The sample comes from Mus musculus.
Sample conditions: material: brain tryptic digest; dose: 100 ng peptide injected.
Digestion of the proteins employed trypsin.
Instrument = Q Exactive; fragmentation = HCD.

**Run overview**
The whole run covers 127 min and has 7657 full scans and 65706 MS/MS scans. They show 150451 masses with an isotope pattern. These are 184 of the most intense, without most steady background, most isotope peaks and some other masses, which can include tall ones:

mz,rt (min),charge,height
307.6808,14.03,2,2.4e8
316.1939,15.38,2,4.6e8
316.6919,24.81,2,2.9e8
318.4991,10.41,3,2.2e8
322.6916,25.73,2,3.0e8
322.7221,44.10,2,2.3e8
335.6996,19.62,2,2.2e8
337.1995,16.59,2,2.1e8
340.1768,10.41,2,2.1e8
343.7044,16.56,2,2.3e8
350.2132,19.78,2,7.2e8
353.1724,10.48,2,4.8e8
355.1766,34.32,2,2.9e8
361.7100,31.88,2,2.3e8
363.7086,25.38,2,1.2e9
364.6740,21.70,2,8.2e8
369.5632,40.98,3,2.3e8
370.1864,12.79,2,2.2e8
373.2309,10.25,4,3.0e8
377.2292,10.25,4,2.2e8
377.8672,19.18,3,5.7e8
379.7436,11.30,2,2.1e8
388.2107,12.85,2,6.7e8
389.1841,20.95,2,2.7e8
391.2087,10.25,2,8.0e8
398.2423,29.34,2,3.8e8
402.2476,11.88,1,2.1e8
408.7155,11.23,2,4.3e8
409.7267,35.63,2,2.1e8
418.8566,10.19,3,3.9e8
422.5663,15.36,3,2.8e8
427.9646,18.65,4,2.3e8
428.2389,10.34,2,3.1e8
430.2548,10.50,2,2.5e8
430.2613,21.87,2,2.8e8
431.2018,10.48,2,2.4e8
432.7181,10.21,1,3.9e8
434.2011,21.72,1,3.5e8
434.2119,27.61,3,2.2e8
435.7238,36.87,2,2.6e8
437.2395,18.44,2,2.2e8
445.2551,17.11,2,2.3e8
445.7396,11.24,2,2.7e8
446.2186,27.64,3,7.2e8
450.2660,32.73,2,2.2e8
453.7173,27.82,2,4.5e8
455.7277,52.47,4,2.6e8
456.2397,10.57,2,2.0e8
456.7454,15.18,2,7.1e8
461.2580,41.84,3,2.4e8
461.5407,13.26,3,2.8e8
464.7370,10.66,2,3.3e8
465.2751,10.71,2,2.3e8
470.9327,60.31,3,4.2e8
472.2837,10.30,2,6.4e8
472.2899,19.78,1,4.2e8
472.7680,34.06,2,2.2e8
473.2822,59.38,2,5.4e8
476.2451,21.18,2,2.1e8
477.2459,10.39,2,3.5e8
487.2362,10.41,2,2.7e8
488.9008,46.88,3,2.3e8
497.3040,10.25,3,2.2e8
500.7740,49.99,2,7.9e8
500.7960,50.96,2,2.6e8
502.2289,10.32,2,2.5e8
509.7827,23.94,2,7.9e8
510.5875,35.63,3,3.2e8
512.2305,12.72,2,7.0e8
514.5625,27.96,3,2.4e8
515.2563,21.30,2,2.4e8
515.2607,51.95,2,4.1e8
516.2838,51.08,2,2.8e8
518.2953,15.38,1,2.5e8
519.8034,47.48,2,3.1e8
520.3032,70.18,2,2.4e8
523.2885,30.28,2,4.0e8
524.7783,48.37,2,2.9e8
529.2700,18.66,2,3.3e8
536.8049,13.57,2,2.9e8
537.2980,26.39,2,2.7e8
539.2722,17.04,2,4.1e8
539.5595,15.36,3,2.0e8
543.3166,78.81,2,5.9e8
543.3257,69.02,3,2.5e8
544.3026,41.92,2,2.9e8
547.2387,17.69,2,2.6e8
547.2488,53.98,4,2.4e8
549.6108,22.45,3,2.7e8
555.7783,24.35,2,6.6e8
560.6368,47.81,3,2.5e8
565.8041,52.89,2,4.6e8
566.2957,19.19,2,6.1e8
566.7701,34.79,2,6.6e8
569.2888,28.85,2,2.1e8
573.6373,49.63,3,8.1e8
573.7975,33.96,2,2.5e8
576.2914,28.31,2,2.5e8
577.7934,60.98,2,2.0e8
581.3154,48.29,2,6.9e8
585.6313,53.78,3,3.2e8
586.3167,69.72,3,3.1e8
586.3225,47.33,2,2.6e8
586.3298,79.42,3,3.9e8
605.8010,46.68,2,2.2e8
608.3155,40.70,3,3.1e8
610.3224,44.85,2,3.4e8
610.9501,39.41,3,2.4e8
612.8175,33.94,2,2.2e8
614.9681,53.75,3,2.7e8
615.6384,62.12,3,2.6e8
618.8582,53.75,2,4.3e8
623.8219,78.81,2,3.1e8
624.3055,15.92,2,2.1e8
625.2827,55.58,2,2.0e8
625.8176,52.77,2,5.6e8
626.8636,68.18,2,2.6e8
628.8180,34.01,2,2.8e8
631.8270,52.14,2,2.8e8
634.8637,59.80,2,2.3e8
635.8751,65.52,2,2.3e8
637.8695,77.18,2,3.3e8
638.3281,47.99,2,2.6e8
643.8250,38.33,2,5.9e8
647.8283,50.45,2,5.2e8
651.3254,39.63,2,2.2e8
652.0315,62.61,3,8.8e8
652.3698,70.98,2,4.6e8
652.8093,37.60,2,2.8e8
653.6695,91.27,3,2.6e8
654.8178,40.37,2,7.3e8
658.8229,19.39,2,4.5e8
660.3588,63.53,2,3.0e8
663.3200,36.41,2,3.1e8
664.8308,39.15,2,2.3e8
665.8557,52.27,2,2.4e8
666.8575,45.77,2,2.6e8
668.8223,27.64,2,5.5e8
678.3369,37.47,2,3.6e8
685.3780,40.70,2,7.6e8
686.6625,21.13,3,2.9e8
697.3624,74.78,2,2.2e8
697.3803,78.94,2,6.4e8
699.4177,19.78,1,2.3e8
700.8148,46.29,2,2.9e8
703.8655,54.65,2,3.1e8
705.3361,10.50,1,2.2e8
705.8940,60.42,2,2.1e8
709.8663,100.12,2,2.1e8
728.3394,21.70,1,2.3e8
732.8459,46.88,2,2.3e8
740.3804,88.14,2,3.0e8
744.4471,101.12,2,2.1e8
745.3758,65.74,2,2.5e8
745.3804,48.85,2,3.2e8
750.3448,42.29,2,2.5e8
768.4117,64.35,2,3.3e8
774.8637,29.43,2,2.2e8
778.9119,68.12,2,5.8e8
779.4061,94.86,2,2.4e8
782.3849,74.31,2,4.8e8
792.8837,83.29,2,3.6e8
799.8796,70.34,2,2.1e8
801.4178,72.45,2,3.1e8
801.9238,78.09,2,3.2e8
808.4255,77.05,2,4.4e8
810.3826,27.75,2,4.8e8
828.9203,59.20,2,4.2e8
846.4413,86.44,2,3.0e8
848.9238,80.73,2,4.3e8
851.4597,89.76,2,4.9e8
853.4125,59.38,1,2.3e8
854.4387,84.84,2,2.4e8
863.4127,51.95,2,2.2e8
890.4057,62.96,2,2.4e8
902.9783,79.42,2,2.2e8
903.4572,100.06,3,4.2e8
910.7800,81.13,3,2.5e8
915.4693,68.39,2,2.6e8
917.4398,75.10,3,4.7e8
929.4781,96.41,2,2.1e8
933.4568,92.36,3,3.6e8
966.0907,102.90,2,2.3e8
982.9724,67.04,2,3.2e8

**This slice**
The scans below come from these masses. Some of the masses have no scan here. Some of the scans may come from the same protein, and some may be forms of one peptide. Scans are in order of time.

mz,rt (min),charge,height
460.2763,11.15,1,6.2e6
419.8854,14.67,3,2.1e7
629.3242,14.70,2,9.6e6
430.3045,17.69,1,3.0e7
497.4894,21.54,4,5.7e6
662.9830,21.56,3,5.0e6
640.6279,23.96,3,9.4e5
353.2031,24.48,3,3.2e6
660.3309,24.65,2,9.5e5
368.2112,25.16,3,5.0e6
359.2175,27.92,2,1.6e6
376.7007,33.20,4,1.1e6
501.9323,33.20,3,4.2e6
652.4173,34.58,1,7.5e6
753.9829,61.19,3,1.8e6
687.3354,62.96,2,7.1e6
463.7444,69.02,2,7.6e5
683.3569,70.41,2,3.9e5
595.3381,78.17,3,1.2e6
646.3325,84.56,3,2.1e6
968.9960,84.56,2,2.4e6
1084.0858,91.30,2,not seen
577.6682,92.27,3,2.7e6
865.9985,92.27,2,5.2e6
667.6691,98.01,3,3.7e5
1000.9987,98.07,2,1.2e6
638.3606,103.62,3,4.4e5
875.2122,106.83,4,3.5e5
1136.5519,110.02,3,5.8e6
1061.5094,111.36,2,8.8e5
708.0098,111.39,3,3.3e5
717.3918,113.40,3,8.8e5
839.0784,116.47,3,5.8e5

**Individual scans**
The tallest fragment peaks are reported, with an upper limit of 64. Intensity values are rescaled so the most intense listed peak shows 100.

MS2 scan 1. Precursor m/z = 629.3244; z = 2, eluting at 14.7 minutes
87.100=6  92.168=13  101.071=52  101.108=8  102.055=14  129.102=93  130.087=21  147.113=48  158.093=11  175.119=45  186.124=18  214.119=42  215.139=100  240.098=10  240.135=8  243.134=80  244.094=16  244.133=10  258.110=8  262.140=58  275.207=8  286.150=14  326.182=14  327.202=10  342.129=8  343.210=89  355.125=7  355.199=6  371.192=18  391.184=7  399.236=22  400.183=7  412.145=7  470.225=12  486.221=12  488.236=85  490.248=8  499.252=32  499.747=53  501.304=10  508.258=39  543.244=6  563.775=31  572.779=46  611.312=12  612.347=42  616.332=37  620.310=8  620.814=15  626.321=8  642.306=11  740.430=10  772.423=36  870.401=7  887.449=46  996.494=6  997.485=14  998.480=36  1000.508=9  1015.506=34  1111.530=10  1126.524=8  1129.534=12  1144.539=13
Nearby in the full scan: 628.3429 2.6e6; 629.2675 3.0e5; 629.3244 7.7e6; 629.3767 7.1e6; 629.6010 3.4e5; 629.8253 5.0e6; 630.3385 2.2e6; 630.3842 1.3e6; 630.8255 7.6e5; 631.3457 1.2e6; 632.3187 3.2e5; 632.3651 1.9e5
Ions assigned:
* 101.071 = Imm-Q
* 101.108 = Imm-K
* 102.055 = Imm-E
* 129.102 = y1-H2O
* 130.087 = y1-NH3
* 147.113 = y1
* 215.139 = a2
* 240.098 = int EQ-H2O
* 243.134 = b2
* 244.094 = int QD
* 244.133 = y2-H2O
* 258.110 = int EQ
* 262.140 = y2
* 342.129 = int PED
* 355.199 = int KPE
* 371.192 = b3
* 391.184 = y3
* 400.183 = int QDGV
* 470.225 = y4-H2O
* 486.221 = b4
* 488.236 = y4
* 499.252 = y9-H2O++
* 499.747 = y9-NH3++
* 508.258 = y9++
* 543.244 = b5
* 563.775 = y10-H2O++
* 572.779 = y10++
* 616.332 = y5
* 620.310 = precursor-H2O++
* 620.814 = precursor-NH3++
* 642.306 = b6
* 772.423 = y7
* 887.449 = y8
* 996.494 = b9
* 998.480 = y9-NH3
* 1015.506 = y9
* 1111.530 = b10
Peptide call: IEQDGVKPEDK
Conf.: very high

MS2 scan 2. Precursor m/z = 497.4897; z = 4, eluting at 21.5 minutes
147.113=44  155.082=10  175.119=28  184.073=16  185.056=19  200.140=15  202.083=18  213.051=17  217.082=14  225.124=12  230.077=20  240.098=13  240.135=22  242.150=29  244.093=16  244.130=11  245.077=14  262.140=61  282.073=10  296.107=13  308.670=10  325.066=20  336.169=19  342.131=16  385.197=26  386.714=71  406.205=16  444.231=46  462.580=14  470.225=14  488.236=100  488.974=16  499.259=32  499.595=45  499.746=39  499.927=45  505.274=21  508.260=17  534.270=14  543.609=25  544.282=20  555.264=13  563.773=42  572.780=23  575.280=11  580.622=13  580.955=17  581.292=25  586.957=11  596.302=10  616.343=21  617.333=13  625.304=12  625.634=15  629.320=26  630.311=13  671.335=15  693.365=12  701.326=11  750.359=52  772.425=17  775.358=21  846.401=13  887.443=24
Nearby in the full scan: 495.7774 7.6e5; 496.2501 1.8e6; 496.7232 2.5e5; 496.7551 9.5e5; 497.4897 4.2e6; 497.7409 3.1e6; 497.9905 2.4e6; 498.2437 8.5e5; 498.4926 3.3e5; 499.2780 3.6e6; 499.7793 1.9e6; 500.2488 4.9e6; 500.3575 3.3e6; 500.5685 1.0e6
Relative to scan 1, the neutral mass is about 729.30 Da heavier. Recurring here: scan 1's y1, y2, y4, y7, y8, y9++ and y10++.
Ions assigned:
* 147.113 = y1
* 202.083 = a2
* 213.051 = b2-NH3
* 217.082 = int DE-CO
* 230.077 = b2
* 244.093 = int DQ
* 244.130 = y2-H2O
* 245.077 = int DE
* 262.140 = y2
* 308.670 = y5++
* 342.131 = int PED
* 386.714 = y7++
* 444.231 = y8++
* 462.580 = y12+++
* 470.225 = y4-H2O
* 488.236 = y4
* 499.259 = y9-H2O++
* 499.746 = y9-NH3++
* 505.274 = y13+++
* 508.260 = y9++
* 543.609 = y14+++
* 563.773 = y10-H2O++
* 572.780 = y10++
* 629.320 = y11++
* 693.365 = y12++
* 750.359 = b13++
* 772.425 = y7
* 887.443 = y8
Peptide call: NDEDQKIEQDGVKPEDK
Conf.: very high

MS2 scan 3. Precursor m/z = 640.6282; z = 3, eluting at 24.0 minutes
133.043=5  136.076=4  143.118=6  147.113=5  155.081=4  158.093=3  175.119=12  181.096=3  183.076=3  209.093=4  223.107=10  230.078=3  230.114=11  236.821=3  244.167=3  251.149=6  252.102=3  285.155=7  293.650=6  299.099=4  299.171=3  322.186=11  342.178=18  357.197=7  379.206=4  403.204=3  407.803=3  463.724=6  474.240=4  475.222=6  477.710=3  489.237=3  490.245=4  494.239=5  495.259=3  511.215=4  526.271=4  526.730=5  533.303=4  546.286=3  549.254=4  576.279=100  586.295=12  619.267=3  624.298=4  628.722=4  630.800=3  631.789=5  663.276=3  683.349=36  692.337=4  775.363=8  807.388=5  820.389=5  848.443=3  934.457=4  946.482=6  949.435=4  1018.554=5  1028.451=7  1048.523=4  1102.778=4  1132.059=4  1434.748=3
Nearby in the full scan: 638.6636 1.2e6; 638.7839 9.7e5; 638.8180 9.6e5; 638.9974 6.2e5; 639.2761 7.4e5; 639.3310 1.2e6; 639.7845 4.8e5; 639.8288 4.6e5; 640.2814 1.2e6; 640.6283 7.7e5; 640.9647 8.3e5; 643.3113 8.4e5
Ions assigned:
* 133.043 = Imm-C(cam)
* 158.093 = y1-NH3
* 175.119 = y1
* 251.149 = b2
* 293.650 = y6++
* 342.178 = y7++
* 379.206 = b3
* 475.222 = b8++
* 477.710 = y9-NH3++
* 489.237 = y5
* 494.239 = b4
* 586.295 = y6
* 619.267 = b10++
* 683.349 = y7
* 692.337 = b6
* 820.389 = b7
* 949.435 = b8
Peptide call: LHQDPTQEC[+57.0215]QPPAAGDR
Conf.: very high

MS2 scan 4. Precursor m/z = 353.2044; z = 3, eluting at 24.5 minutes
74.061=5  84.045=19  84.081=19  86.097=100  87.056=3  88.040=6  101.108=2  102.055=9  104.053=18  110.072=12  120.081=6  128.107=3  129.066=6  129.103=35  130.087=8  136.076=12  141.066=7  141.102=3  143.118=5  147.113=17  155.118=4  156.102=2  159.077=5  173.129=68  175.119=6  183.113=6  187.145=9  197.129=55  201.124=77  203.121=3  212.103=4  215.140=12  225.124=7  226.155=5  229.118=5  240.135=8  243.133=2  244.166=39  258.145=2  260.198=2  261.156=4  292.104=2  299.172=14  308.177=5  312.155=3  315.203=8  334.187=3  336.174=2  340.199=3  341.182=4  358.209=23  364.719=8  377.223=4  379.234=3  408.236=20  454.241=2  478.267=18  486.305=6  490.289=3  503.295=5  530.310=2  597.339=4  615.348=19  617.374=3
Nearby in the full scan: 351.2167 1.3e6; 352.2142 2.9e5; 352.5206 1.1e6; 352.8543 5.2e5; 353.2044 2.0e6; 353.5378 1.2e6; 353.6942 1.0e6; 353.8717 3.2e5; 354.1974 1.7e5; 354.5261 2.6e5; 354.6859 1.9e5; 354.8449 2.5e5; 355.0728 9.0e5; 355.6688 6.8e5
Ions assigned:
* 74.061 = y1++
* 84.045 = Imm-E-H2O
* 84.081 = Imm-K-NH3
* 86.097 = Imm-L/I
* 87.056 = Imm-N
* 101.108 = Imm-K
* 102.055 = a1
* 129.103 = y1-H2O
* 130.087 = y1-NH3
* 147.113 = y1
* 215.140 = a2
* 225.124 = b2-H2O
* 243.133 = b2
* 261.156 = y2
* 299.172 = y5-H2O++
* 308.177 = y5++
* 312.155 = b3-H2O
* 340.199 = y3-H2O
* 341.182 = y3-NH3
* 358.209 = y3
* 364.719 = y6++
* 408.236 = y7++
* 486.305 = y4
* 597.339 = y5-H2O
* 615.348 = y5
Peptide call: ELSIEKPNK
Conf.: very high

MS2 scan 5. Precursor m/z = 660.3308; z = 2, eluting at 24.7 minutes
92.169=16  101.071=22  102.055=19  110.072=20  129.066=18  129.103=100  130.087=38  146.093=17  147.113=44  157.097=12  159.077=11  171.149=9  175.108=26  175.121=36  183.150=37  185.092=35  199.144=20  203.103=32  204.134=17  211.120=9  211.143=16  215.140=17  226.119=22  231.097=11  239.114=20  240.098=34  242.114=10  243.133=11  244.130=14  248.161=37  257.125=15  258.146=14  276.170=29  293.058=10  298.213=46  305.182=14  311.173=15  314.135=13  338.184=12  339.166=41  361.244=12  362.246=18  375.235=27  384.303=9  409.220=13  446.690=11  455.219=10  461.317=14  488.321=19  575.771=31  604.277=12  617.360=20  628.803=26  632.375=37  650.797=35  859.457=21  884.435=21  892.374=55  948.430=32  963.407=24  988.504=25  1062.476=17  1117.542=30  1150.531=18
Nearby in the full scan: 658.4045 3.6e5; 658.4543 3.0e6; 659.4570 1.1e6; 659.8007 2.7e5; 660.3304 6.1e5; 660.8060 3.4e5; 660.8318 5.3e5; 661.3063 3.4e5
Ions assigned:
* 101.071 = Imm-Q
* 102.055 = Imm-E
* 175.108 = a2
* 175.121 = y1
* 185.092 = b2-H2O
* 203.103 = b2
* 276.170 = y2
* 314.135 = b3-H2O
* 375.235 = y3
* 488.321 = y4
* 617.360 = y5
* 859.457 = y7
* 988.504 = y8
* 1117.542 = y9
Peptide call: TTEENQELVTR
Conf.: very high

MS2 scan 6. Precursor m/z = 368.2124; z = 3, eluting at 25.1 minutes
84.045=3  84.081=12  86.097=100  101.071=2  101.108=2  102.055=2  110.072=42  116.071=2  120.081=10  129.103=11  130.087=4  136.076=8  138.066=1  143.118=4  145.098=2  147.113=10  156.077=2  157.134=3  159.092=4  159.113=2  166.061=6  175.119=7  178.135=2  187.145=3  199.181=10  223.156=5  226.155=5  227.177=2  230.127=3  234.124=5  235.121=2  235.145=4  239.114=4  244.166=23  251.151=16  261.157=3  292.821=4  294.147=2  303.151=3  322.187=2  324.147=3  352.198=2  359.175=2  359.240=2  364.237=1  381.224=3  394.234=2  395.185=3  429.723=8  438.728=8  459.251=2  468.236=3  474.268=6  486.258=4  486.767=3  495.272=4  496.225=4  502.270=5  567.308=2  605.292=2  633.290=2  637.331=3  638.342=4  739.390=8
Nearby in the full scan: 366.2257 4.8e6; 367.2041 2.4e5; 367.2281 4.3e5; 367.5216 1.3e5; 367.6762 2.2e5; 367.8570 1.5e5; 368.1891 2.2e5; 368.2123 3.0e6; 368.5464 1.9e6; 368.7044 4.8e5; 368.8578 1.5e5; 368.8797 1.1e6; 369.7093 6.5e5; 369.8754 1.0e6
Ions assigned:
* 84.081 = Imm-K-NH3
* 86.097 = Imm-L/I
* 101.108 = Imm-K
* 110.072 = Imm-H
* 129.103 = y1-H2O
* 130.087 = y1-NH3
* 147.113 = y1
* 159.092 = Imm-W
* 199.181 = a2
* 223.156 = int LH-CO
* 226.155 = y2-H2O
* 227.177 = b2
* 235.121 = int HP
* 239.114 = int HT
* 244.166 = y2
* 251.151 = int LH
* 292.821 = y7+++
* 324.147 = int WH
* 352.198 = int LHT
* 364.237 = b3
* 381.224 = y3
* 395.185 = int AWH
* 429.723 = y7-H2O++
* 438.728 = y7++
* 495.272 = y8++
* 567.308 = y4
* 638.342 = y5
* 739.390 = y6
Peptide call: ILHTAWHPK
Conf.: very high

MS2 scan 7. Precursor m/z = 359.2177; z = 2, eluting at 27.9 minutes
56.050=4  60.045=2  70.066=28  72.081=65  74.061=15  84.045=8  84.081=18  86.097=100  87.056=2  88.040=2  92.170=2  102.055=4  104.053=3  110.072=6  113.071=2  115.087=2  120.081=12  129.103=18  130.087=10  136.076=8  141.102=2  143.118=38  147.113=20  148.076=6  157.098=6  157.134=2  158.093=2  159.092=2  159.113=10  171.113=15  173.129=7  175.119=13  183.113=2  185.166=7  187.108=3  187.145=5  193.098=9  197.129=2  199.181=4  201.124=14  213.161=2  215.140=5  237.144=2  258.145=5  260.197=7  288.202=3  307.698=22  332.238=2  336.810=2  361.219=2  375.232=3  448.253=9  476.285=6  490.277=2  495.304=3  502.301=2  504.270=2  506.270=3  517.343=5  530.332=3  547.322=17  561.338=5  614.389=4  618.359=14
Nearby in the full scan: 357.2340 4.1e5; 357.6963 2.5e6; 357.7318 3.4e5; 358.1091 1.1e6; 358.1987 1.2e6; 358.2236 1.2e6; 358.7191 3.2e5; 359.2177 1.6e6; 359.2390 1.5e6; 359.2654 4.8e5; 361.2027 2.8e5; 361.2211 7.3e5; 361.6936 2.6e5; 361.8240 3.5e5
Ions assigned: none made
Peptide call: no confident match

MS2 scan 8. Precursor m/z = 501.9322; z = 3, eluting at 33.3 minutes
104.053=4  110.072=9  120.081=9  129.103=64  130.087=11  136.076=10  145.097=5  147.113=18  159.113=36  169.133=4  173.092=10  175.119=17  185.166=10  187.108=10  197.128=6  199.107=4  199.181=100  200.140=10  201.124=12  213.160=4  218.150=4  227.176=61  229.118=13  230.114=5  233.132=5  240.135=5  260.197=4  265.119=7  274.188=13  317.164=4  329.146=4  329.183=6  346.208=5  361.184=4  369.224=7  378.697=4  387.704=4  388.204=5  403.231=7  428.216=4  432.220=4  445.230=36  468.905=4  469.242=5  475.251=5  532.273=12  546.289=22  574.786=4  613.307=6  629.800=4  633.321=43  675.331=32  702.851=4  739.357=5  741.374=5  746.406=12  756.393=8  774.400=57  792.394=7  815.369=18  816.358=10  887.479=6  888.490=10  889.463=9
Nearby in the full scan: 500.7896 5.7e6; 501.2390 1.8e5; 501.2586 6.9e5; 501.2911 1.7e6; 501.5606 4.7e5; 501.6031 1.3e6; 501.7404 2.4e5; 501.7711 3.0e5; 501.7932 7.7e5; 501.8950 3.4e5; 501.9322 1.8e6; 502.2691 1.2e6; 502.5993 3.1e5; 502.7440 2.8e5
Ions assigned:
* 129.103 = y1-H2O
* 130.087 = y1-NH3
* 147.113 = y1
* 200.140 = y2-H2O
* 201.124 = y2-NH3
* 218.150 = y2
* 230.114 = b3
* 317.164 = y6++
* 329.183 = y3-NH3
* 346.208 = y3
* 475.251 = y4
* 546.289 = y5
* 633.321 = y6
* 746.406 = y7
Peptide call: ASASAQPAALSAEQAK as its M+3 isotope
Conf.: very high

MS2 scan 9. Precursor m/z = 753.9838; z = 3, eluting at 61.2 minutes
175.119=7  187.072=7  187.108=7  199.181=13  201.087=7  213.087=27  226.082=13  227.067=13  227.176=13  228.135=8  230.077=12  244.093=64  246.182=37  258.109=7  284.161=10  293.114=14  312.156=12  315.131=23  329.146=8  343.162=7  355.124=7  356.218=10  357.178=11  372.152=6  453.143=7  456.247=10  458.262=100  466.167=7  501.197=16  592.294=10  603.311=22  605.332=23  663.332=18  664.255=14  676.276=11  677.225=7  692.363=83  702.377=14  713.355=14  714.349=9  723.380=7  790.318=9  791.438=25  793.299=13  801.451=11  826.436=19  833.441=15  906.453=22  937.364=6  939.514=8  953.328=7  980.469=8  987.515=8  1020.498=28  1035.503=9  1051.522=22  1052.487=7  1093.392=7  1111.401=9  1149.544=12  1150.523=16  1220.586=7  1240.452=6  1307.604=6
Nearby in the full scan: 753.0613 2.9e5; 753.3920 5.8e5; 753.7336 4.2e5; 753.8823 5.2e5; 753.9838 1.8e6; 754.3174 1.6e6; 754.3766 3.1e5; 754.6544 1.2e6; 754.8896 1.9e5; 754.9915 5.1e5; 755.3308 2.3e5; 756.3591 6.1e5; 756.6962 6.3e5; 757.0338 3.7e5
Ions assigned:
* 187.108 = int VS
* 201.087 = int AE
* 213.087 = int PD
* 226.082 = b2-H2O
* 227.067 = b2-NH3
* 230.077 = int ND
* 244.093 = b2
* 246.182 = y2
* 258.109 = int AGE
* 293.114 = int EY
* 312.156 = int PDV
* 315.131 = b3
* 329.146 = int NDV
* 355.124 = b4-NH3
* 372.152 = b4
* 453.143 = int YEC[+57.0215]
* 458.262 = y4
* 501.197 = b5
* 605.332 = y5
* 664.255 = b6
* 692.363 = y6
* 790.318 = y14-NH3++
* 791.438 = y7
* 793.299 = b7
* 906.453 = y8
* 953.328 = b8
* 1020.498 = y9
* 1093.392 = b10-H2O
* 1111.401 = b10
* 1149.544 = y10
* 1220.586 = y11
* 1240.452 = b11
* 1307.604 = y12
Peptide call: DQAGEYEC[+57.0215]SAENDVSFPDVK
Conf.: very high
Probably mixed in: ADIGVAM[+15.9949]GIAGSDVSK/2 at m/z 753.88, with b2 187.072, b4 357.178, b5 456.247, y6 592.294, y7 663.332, y9 833.441, y10 980.469

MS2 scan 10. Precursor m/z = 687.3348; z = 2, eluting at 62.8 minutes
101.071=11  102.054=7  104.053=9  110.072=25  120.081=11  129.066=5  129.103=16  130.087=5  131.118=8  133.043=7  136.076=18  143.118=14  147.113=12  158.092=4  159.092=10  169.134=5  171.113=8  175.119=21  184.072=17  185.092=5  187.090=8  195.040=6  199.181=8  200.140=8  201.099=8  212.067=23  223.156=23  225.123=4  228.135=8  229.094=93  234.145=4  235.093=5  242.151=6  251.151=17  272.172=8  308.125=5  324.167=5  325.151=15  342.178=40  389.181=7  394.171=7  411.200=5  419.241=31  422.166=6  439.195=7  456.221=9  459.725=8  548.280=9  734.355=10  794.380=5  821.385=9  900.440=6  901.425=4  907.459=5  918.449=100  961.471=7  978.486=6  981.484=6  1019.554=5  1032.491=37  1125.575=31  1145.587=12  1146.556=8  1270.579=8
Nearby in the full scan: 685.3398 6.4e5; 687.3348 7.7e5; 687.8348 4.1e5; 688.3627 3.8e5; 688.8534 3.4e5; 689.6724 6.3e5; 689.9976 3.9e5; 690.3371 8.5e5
Ions assigned:
* 102.054 = Imm-E
* 120.081 = Imm-F
* 158.092 = y1-NH3
* 159.092 = Imm-W
* 175.119 = y1
* 185.092 = int PS
* 200.140 = int NL-CO
* 201.099 = a2
* 212.067 = b2-NH3
* 228.135 = int NL
* 229.094 = b2
* 324.167 = b3-H2O
* 325.151 = b3-NH3
* 342.178 = b3
* 411.200 = y6++
* 419.241 = y3
* 439.195 = b4-NH3
* 456.221 = b4
* 459.725 = y7++
* 548.280 = y4
* 900.440 = y7-H2O
* 901.425 = y7-NH3
* 918.449 = y7
* 1032.491 = y8
Peptide call: NNLNPSWEPFR
Conf.: very high

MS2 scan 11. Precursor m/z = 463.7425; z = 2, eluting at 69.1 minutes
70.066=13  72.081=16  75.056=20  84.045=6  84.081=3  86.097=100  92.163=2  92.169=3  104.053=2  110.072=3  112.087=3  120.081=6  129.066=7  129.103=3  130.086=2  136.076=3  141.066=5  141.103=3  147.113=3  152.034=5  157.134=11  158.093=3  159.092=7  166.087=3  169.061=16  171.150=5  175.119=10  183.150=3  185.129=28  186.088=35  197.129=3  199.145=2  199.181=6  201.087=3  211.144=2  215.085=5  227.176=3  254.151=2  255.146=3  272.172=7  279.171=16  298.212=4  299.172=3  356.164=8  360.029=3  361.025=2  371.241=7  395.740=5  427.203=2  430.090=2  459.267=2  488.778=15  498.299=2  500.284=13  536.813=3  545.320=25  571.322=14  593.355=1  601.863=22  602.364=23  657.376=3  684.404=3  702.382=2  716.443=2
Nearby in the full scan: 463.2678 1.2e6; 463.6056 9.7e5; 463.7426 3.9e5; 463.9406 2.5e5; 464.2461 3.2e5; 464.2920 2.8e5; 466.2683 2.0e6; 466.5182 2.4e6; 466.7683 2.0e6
Ions assigned:
* 70.066 = Imm-P
* 72.081 = Imm-V
* 84.045 = Imm-E-H2O
* 86.097 = Imm-L/I
* 112.087 = Imm-R-NH3
* 158.093 = y1-NH3
* 175.119 = y1
* 215.085 = a2
* 255.146 = y2-NH3
* 272.172 = y2
* 356.164 = b3
* 371.241 = y3
* 427.203 = b4
* 500.284 = y4
* 571.322 = y5
* 684.404 = y6
Peptide call: C[+39.9949]VLAEVPR
Conf.: moderate

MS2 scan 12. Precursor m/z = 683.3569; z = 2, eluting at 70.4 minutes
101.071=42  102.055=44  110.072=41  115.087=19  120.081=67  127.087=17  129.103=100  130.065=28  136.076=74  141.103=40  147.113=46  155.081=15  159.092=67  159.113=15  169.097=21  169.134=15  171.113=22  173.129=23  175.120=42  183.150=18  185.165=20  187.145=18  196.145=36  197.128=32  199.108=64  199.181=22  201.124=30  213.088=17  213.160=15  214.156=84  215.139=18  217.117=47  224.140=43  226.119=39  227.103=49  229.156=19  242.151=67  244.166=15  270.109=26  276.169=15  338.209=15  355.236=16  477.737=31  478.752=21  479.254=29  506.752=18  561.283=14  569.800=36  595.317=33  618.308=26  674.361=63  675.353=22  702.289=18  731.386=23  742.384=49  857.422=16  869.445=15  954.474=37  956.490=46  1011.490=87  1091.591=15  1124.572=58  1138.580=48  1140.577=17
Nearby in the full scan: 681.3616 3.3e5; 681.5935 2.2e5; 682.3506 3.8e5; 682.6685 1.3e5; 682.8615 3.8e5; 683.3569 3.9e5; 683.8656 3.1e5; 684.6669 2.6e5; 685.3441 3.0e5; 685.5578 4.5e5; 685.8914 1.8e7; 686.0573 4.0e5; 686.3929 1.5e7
Ions assigned:
* 101.071 = a1
* 120.081 = Imm-F
* 136.076 = Imm-Y
* 175.120 = y1
* 214.156 = a2
* 224.140 = b2-H2O
* 242.151 = b2
* 270.109 = int GPD
* 276.169 = y2
* 338.209 = b3-NH3
* 355.236 = b3
* 477.737 = y8++
* 595.317 = y5
* 674.361 = precursor-H2O++
* 742.384 = y6
* 857.422 = y7
* 954.474 = y8
* 1011.490 = y9
* 1124.572 = y10
Peptide call: QLLGPDFGYVTR
Conf.: high

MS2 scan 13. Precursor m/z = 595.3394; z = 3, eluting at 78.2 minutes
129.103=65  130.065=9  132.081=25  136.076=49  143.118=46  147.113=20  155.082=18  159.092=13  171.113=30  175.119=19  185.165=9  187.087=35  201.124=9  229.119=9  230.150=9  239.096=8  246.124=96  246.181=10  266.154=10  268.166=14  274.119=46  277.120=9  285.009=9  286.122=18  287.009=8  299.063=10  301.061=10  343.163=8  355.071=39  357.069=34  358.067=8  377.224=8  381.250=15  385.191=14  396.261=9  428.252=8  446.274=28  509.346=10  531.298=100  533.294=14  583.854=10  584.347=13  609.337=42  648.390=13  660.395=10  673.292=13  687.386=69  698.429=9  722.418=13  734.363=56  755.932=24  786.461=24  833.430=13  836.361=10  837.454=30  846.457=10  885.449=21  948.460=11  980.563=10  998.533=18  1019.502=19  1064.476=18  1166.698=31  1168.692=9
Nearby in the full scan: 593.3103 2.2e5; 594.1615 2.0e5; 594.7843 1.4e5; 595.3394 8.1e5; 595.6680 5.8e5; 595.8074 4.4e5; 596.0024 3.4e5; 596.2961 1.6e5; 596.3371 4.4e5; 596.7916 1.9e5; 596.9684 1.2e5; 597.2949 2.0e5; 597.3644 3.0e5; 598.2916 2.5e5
Ions assigned:
* 129.103 = y1-H2O
* 147.113 = y1
* 159.092 = Imm-W
* 246.124 = a2
* 246.181 = y2
* 266.154 = y5++
* 268.166 = int PGL
* 274.119 = b2
* 286.122 = int PGM
* 377.224 = y3
* 381.250 = int PGLL
* 385.191 = int VPGM
* 396.261 = int KPGL
* 531.298 = y5
* 583.854 = y12++
* 687.386 = y7
* 698.429 = y14++
* 755.932 = y15++
* 786.461 = y8
* 885.449 = b8
* 998.533 = b9
* 1166.698 = y12
Peptide call: SWDTKPGLLVGVPGMVK
Conf.: high

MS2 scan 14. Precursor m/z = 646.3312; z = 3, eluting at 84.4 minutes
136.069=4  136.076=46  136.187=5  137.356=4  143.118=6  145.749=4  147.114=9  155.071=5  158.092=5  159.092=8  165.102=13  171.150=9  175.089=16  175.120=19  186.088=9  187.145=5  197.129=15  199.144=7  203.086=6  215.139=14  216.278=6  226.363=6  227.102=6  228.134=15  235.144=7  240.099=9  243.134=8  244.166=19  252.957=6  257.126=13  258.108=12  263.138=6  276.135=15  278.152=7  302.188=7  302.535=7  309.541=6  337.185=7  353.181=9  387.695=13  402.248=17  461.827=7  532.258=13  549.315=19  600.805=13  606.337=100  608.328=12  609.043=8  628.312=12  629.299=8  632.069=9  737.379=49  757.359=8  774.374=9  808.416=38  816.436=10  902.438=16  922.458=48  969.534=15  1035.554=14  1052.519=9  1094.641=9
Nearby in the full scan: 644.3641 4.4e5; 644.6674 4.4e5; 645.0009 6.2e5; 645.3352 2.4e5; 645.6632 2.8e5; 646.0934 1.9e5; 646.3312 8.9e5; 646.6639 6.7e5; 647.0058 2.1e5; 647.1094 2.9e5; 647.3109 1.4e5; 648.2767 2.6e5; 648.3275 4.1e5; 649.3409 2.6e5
Ions assigned:
* 158.092 = y1-NH3
* 175.089 = int AM-CO
* 175.120 = y1
* 186.088 = int NA
* 203.086 = int AM
* 215.139 = int LE-CO
* 228.134 = int LN
* 240.099 = int EQ-H2O
* 243.134 = int LE
* 257.126 = int QQ
* 258.108 = int EQ
* 276.135 = b2
* 402.248 = y3
* 532.258 = b4
* 549.315 = y4
* 606.337 = y5
* 628.312 = b5-NH3
* 737.379 = y6
* 757.359 = b6-NH3
* 774.374 = b6
* 808.416 = y7
* 902.438 = b7
* 922.458 = y8
Peptide call: FQQQLEQLNAMGFLNR
Conf.: very high

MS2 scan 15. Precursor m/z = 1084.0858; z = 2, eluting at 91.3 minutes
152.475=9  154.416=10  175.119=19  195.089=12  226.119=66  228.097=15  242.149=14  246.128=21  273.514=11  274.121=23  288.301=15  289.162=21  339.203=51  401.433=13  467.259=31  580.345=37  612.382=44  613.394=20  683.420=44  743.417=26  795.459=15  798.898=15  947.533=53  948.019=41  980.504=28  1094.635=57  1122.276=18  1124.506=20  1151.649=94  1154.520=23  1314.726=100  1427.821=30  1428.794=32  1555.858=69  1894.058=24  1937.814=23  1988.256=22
Ions assigned:
* 175.119 = y1
* 226.119 = int PQ
* 242.149 = int QI
* 246.128 = a2
* 274.121 = b2
* 289.162 = y2
* 339.203 = int LPQ
* 467.259 = int PQIQ
* 580.345 = int PQIQL
* 612.382 = y5
* 683.420 = y6
* 947.533 = y17++
* 1094.635 = y10
* 1151.649 = y11
* 1314.726 = y12
* 1555.858 = y14
* 1894.058 = y17
Peptide call: C[+57.0215]LPQIQLYGPTNVAPIINR
Conf.: very high

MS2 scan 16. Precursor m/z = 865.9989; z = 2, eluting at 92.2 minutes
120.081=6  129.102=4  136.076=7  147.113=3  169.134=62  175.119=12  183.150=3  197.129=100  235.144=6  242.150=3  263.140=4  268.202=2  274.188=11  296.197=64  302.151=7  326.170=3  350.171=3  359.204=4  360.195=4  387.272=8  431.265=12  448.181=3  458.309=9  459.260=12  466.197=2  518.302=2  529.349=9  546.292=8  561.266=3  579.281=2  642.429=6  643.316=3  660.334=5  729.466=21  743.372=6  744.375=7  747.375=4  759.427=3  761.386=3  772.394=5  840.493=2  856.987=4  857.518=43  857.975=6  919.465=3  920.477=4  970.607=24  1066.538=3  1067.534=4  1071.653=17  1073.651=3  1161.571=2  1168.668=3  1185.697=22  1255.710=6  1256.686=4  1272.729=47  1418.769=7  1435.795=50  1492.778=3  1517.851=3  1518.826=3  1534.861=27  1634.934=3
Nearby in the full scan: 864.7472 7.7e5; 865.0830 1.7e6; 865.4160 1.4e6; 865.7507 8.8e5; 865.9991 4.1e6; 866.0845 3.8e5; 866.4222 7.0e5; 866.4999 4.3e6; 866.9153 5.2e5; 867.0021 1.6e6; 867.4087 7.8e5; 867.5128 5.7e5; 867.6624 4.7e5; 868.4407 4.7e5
Ions assigned:
* 136.076 = Imm-Y
* 169.134 = a2
* 175.119 = y1
* 197.129 = b2
* 235.144 = int VY-CO
* 242.150 = int IQ
* 263.140 = int VY
* 268.202 = a3
* 274.188 = y2
* 296.197 = b3
* 350.171 = int VYS
* 387.272 = y3
* 431.265 = a4
* 458.309 = y4
* 459.260 = b4
* 466.197 = int YSNT
* 529.349 = y5
* 546.292 = b5
* 642.429 = y6
* 643.316 = b6-NH3
* 660.334 = b6
* 729.466 = y7
* 743.372 = b7-H2O
* 759.427 = y14-NH3++
* 761.386 = b7
* 840.493 = y8-NH3
* 856.987 = precursor-H2O++
* 857.518 = y8
* 970.607 = y9
* 1071.653 = y10
* 1168.668 = y11-NH3
* 1185.697 = y11
* 1255.710 = y12-NH3
* 1272.729 = y12
* 1418.769 = y13-NH3
* 1435.795 = y13
* 1534.861 = y14
Peptide call: PVVYSNTIQSLAAIVR
Conf.: very high

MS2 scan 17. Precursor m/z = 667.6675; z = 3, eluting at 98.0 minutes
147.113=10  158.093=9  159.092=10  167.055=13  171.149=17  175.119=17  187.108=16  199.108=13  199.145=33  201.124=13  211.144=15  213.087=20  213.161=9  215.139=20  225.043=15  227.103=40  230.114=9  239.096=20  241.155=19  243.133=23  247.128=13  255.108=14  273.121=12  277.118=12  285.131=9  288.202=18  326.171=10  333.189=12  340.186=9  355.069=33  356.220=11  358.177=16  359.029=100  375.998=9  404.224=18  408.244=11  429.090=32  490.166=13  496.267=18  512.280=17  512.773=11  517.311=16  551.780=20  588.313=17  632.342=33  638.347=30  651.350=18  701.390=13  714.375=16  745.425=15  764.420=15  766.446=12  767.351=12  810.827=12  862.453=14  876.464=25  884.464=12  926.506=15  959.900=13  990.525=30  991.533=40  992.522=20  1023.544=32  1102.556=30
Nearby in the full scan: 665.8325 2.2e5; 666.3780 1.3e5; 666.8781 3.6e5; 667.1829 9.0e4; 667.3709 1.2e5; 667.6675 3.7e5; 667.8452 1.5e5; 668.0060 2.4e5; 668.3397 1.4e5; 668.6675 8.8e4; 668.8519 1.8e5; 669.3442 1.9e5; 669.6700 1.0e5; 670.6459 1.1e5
Ions assigned:
* 158.093 = y1-NH3
* 175.119 = y1
* 255.108 = b3-H2O
* 273.121 = b3
* 333.189 = y3
* 404.224 = y4
* 517.311 = y5
* 551.780 = y10++
* 632.342 = y6
* 714.375 = y13++
* 745.425 = y7
* 876.464 = y8
* 1102.556 = y10
Peptide call: NGTVMAPDLPEMLDLAGTR
Conf.: very high

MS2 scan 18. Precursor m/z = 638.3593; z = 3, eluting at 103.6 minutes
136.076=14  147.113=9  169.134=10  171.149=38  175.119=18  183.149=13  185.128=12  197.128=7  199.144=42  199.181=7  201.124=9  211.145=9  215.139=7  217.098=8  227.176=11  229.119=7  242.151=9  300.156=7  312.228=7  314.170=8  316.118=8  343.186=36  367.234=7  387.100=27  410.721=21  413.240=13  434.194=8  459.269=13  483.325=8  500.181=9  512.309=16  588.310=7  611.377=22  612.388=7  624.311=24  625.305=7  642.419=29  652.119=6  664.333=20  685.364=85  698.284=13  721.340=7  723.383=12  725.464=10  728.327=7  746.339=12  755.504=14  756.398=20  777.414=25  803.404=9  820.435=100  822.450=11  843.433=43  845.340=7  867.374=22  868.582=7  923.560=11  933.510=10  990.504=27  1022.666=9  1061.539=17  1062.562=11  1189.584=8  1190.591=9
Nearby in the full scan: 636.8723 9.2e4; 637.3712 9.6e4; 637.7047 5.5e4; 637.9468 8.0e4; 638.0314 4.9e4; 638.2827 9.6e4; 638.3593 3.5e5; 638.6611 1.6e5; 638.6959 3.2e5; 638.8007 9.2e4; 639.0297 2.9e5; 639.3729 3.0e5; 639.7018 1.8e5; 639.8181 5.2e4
Ions assigned:
* 171.149 = a2
* 175.119 = y1
* 199.144 = b2
* 300.156 = int AEV
* 312.228 = b3
* 314.170 = int LAE
* 343.186 = y6++
* 413.240 = int VLAE
* 459.269 = y4
* 512.309 = b5
* 588.310 = y5
* 611.377 = b6
* 685.364 = y6
* 756.398 = y7
* 843.433 = y8
* 923.560 = b9
* 990.504 = y9
* 1061.539 = y10
Peptide call: VVLAEVIQAFSAPENAVR
Conf.: very high
Probably mixed in: LAM[+15.9949]QEFMILPVGASSFR/3 at m/z 638.33, with b2 185.128, y6 624.311, y7 723.383, y8 820.435, b7 867.374, y9 933.510, b10 1190.591

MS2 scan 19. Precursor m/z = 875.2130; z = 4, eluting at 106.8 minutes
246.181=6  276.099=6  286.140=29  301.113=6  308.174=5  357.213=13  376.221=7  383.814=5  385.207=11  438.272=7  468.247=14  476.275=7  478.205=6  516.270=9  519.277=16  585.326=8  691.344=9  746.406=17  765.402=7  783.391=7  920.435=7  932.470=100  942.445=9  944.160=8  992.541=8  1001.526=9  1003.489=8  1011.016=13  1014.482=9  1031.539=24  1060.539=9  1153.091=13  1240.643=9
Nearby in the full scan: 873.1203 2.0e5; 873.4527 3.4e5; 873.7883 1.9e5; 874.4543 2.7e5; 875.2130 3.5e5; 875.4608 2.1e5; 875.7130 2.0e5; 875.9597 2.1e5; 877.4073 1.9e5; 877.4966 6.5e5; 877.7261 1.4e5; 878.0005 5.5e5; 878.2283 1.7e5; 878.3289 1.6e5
Ions assigned:
* 246.181 = y2
* 286.140 = b3
* 301.113 = int GEN
* 308.174 = y6-NH3++
* 357.213 = y3-H2O
* 385.207 = b4
* 516.270 = y10++
* 519.277 = y5
* 585.326 = b6
* 746.406 = y7
* 783.391 = b8-H2O
* 932.470 = y9
* 1031.539 = y10
* 1240.643 = y24-NH3++
Peptide call: VADVSISEVTTLLGNVHSPVVEGYVGENISGEVK
Conf.: high

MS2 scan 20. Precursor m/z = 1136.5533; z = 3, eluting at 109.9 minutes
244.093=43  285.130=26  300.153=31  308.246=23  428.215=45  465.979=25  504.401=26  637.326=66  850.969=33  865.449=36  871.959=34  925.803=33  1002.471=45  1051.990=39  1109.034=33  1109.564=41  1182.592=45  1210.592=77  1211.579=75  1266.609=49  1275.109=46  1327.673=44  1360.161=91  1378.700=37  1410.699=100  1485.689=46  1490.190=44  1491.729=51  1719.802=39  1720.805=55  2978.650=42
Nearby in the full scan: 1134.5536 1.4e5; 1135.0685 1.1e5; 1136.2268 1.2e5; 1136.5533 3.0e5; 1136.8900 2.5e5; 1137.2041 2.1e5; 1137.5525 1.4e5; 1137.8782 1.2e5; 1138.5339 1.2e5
Ions assigned:
* 244.093 = int DQ
* 300.153 = b3
* 428.215 = b4
* 865.449 = y7
* 1002.471 = y19++
* 1051.990 = y20++
* 1210.592 = y23++
* 1266.609 = y24-NH3++
* 1275.109 = y24++
* 1360.161 = y26++
* 1410.699 = y27++
* 1485.689 = y15
* 1719.802 = y17
* 1720.805 = y17 M+1
Peptide call: LADQC[+57.0215]TGLQ[+0.9840]GFLVFHSFGGGTGSGFTSLLM[+15.9949]ER
Conf.: high

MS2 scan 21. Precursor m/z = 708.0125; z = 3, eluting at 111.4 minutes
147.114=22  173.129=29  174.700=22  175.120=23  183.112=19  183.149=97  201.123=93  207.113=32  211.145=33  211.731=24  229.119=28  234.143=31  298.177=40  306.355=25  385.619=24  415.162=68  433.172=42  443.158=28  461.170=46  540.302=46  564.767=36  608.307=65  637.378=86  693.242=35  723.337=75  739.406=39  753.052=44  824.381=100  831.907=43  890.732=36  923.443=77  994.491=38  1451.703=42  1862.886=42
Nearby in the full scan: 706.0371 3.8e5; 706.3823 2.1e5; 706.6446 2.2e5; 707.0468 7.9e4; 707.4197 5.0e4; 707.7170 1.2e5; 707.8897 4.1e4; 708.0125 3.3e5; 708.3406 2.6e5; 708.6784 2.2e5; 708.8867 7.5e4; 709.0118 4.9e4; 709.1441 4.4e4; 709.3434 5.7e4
Ions assigned:
* 147.114 = y1
* 234.143 = y2
* 298.177 = int PIS
* 433.172 = a4
* 443.158 = b4-H2O
* 461.170 = b4
* 540.302 = int PISLE
* 608.307 = y6
* 723.337 = y7
* 824.381 = y8
* 923.443 = y9
* 994.491 = y10
* 1451.703 = y14
Peptide call: [-17.0265]-QDSFPISLEQAVTDAAMTSK
Conf.: high

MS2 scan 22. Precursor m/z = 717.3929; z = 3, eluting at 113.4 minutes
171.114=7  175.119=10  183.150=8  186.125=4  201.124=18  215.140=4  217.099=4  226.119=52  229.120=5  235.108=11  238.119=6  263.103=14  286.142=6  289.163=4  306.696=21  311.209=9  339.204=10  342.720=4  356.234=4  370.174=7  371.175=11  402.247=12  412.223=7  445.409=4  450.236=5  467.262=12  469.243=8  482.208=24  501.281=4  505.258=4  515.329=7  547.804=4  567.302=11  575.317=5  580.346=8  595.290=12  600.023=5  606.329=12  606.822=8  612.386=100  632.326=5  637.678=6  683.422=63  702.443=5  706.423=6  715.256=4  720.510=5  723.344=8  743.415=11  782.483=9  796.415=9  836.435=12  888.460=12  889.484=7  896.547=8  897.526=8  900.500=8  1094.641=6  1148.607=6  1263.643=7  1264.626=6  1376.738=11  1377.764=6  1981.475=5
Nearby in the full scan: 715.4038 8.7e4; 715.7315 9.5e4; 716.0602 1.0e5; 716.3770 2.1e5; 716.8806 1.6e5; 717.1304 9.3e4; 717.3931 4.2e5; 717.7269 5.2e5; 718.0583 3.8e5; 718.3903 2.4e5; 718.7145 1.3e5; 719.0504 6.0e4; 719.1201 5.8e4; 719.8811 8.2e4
Compared with scan 15, the neutral mass is about 17.00 Da lighter. The peaks in common include that scan's y1, y2, y5, y6 and y10.
Ions assigned:
* 171.114 = int VA
* 175.119 = y1
* 289.163 = y2
* 306.696 = y5++
* 370.174 = int GPTN
* 371.175 = b3
* 402.247 = y3
* 412.223 = int PTNV
* 450.236 = int PQ[-17.0265]IQ
* 482.208 = b4
* 515.329 = y4
* 595.290 = b5
* 612.386 = y5
* 683.422 = y6
* 723.344 = b6
* 782.483 = y7
* 836.435 = b7
* 1094.641 = y10
Peptide call: C[+57.0215]LPQ[-17.0265]IQLYGPTNVAPIINR
Conf.: moderate

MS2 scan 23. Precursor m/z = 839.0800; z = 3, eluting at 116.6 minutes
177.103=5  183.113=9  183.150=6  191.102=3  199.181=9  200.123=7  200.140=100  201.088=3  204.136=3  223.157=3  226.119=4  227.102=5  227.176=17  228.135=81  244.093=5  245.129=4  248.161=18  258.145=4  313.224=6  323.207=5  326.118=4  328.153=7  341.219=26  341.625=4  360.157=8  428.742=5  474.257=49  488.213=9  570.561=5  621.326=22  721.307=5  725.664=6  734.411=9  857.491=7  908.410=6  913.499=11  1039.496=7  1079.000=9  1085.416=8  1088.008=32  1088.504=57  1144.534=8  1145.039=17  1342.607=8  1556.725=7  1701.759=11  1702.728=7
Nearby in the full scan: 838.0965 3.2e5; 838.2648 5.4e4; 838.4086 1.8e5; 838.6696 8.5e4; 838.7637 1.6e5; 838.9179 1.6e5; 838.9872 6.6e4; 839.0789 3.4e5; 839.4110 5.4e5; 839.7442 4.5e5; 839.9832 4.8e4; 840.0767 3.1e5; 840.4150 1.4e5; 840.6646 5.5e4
Ions assigned:
* 199.181 = int II-CO
* 200.140 = a2
* 227.102 = int PE
* 227.176 = int II
* 228.135 = b2
* 244.093 = int DQ
* 245.129 = int PF
* 248.161 = y2
* 313.224 = a3
* 323.207 = b3-H2O
* 328.153 = int PET
* 341.219 = b3
* 360.157 = int PFD
* 474.257 = y4
* 488.213 = int PFDQ
* 621.326 = y5
* 734.411 = y6
* 1079.000 = y18-H2O++
* 1088.008 = y18++
* 1088.504 = y18++ M+1
* 1144.534 = y19++
* 1145.039 = y19++ M+1
* 1342.607 = y11
Peptide call: NIIPFDQMTIDDLNEIFPETK + a sodium ion in place of a proton (+21.982 Da) (site open)
Conf.: low

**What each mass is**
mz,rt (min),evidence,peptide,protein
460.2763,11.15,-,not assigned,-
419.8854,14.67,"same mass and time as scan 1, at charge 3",IEQDGVKPEDK,Gap43
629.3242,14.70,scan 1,IEQDGVKPEDK,Gap43
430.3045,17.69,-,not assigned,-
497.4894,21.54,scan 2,NDEDQKIEQDGVKPEDK,Gap43
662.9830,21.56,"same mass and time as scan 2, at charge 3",NDEDQKIEQDGVKPEDK,Gap43
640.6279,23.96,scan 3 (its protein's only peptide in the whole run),LHQDPTQEC[+57.0215]QPPAAGDR,Tbc1d9b (rests on one peptide)
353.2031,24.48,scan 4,ELSIEKPNK,Map4
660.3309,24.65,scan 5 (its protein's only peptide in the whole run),TTEENQELVTR,Atg16l1 (rests on one peptide)
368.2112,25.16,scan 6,ILHTAWHPK,Ppp2r2a
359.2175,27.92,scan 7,not assigned,-
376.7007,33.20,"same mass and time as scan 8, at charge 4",ASASAQPAALSAEQAK as its M+3 isotope,Grcc10
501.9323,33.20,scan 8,ASASAQPAALSAEQAK as its M+3 isotope,Grcc10
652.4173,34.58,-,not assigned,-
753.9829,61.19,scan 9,DQAGEYEC[+57.0215]SAENDVSFPDVK,Negr1
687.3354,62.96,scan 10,NNLNPSWEPFR,Cpne6
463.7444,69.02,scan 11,C[+39.9949]VLAEVPR (uncertain),"Cpne6, if the peptide is right"
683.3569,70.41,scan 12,QLLGPDFGYVTR,Padi2
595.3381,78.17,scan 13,SWDTKPGLLVGVPGMVK,Ggt7
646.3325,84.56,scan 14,FQQQLEQLNAMGFLNR,Ubqln2
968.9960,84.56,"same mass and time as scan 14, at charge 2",FQQQLEQLNAMGFLNR,Ubqln2
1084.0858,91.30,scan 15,C[+57.0215]LPQIQLYGPTNVAPIINR,Cpne6
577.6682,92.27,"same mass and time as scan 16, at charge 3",PVVYSNTIQSLAAIVR,Gnao1
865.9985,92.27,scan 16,PVVYSNTIQSLAAIVR,Gnao1
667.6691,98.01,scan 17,NGTVMAPDLPEMLDLAGTR,Map2
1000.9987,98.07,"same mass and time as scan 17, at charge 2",NGTVMAPDLPEMLDLAGTR,Map2
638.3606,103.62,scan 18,VVLAEVIQAFSAPENAVR,Grcc10
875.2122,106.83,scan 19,VADVSISEVTTLLGNVHSPVVEGYVGENISGEVK,Map2
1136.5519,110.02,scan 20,LADQC[+57.0215]TGLQ[+0.9840]GFLVFHSFGGGTGSGFTSLLM[+15.9949]ER,Tuba1a (or a close relative)
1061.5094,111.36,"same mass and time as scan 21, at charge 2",[-17.0265]-QDSFPISLEQAVTDAAMTSK,Map2
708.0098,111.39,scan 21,[-17.0265]-QDSFPISLEQAVTDAAMTSK,Map2
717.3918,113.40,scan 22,C[+57.0215]LPQ[-17.0265]IQLYGPTNVAPIINR (uncertain),"Cpne6, if the peptide is right"
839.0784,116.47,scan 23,"NIIPFDQMTIDDLNEIFPETK and a sodium ion in place of a proton (+21.982 Da), position not fixed by the fragments (only a guess)","Atp5pd, if the peptide is right"

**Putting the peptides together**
- Scans 1 and 2: 2 peptides of Neuromodulin (Gap43, P06837). These scans cover residues 14-30 of its 227 residues.
- Scans 8 and 18: 2 peptides of Protein C10 (Grcc10, O35127). These scans cover residues 2-35 of its 126 residues.
- Scans 10 and 15: 2 peptides of Copine-6 (Cpne6, Q9Z140). These scans cover residues 198-208 and 400-418 of its 557 residues. Scans 11 and 22 may belong here too.
- Scans 17, 19 and 21: 3 peptides of Microtubule-associated protein 2 (Map2, P20357). These scans cover residues 378-411, 494-513 and 800-818 of its 1828 residues.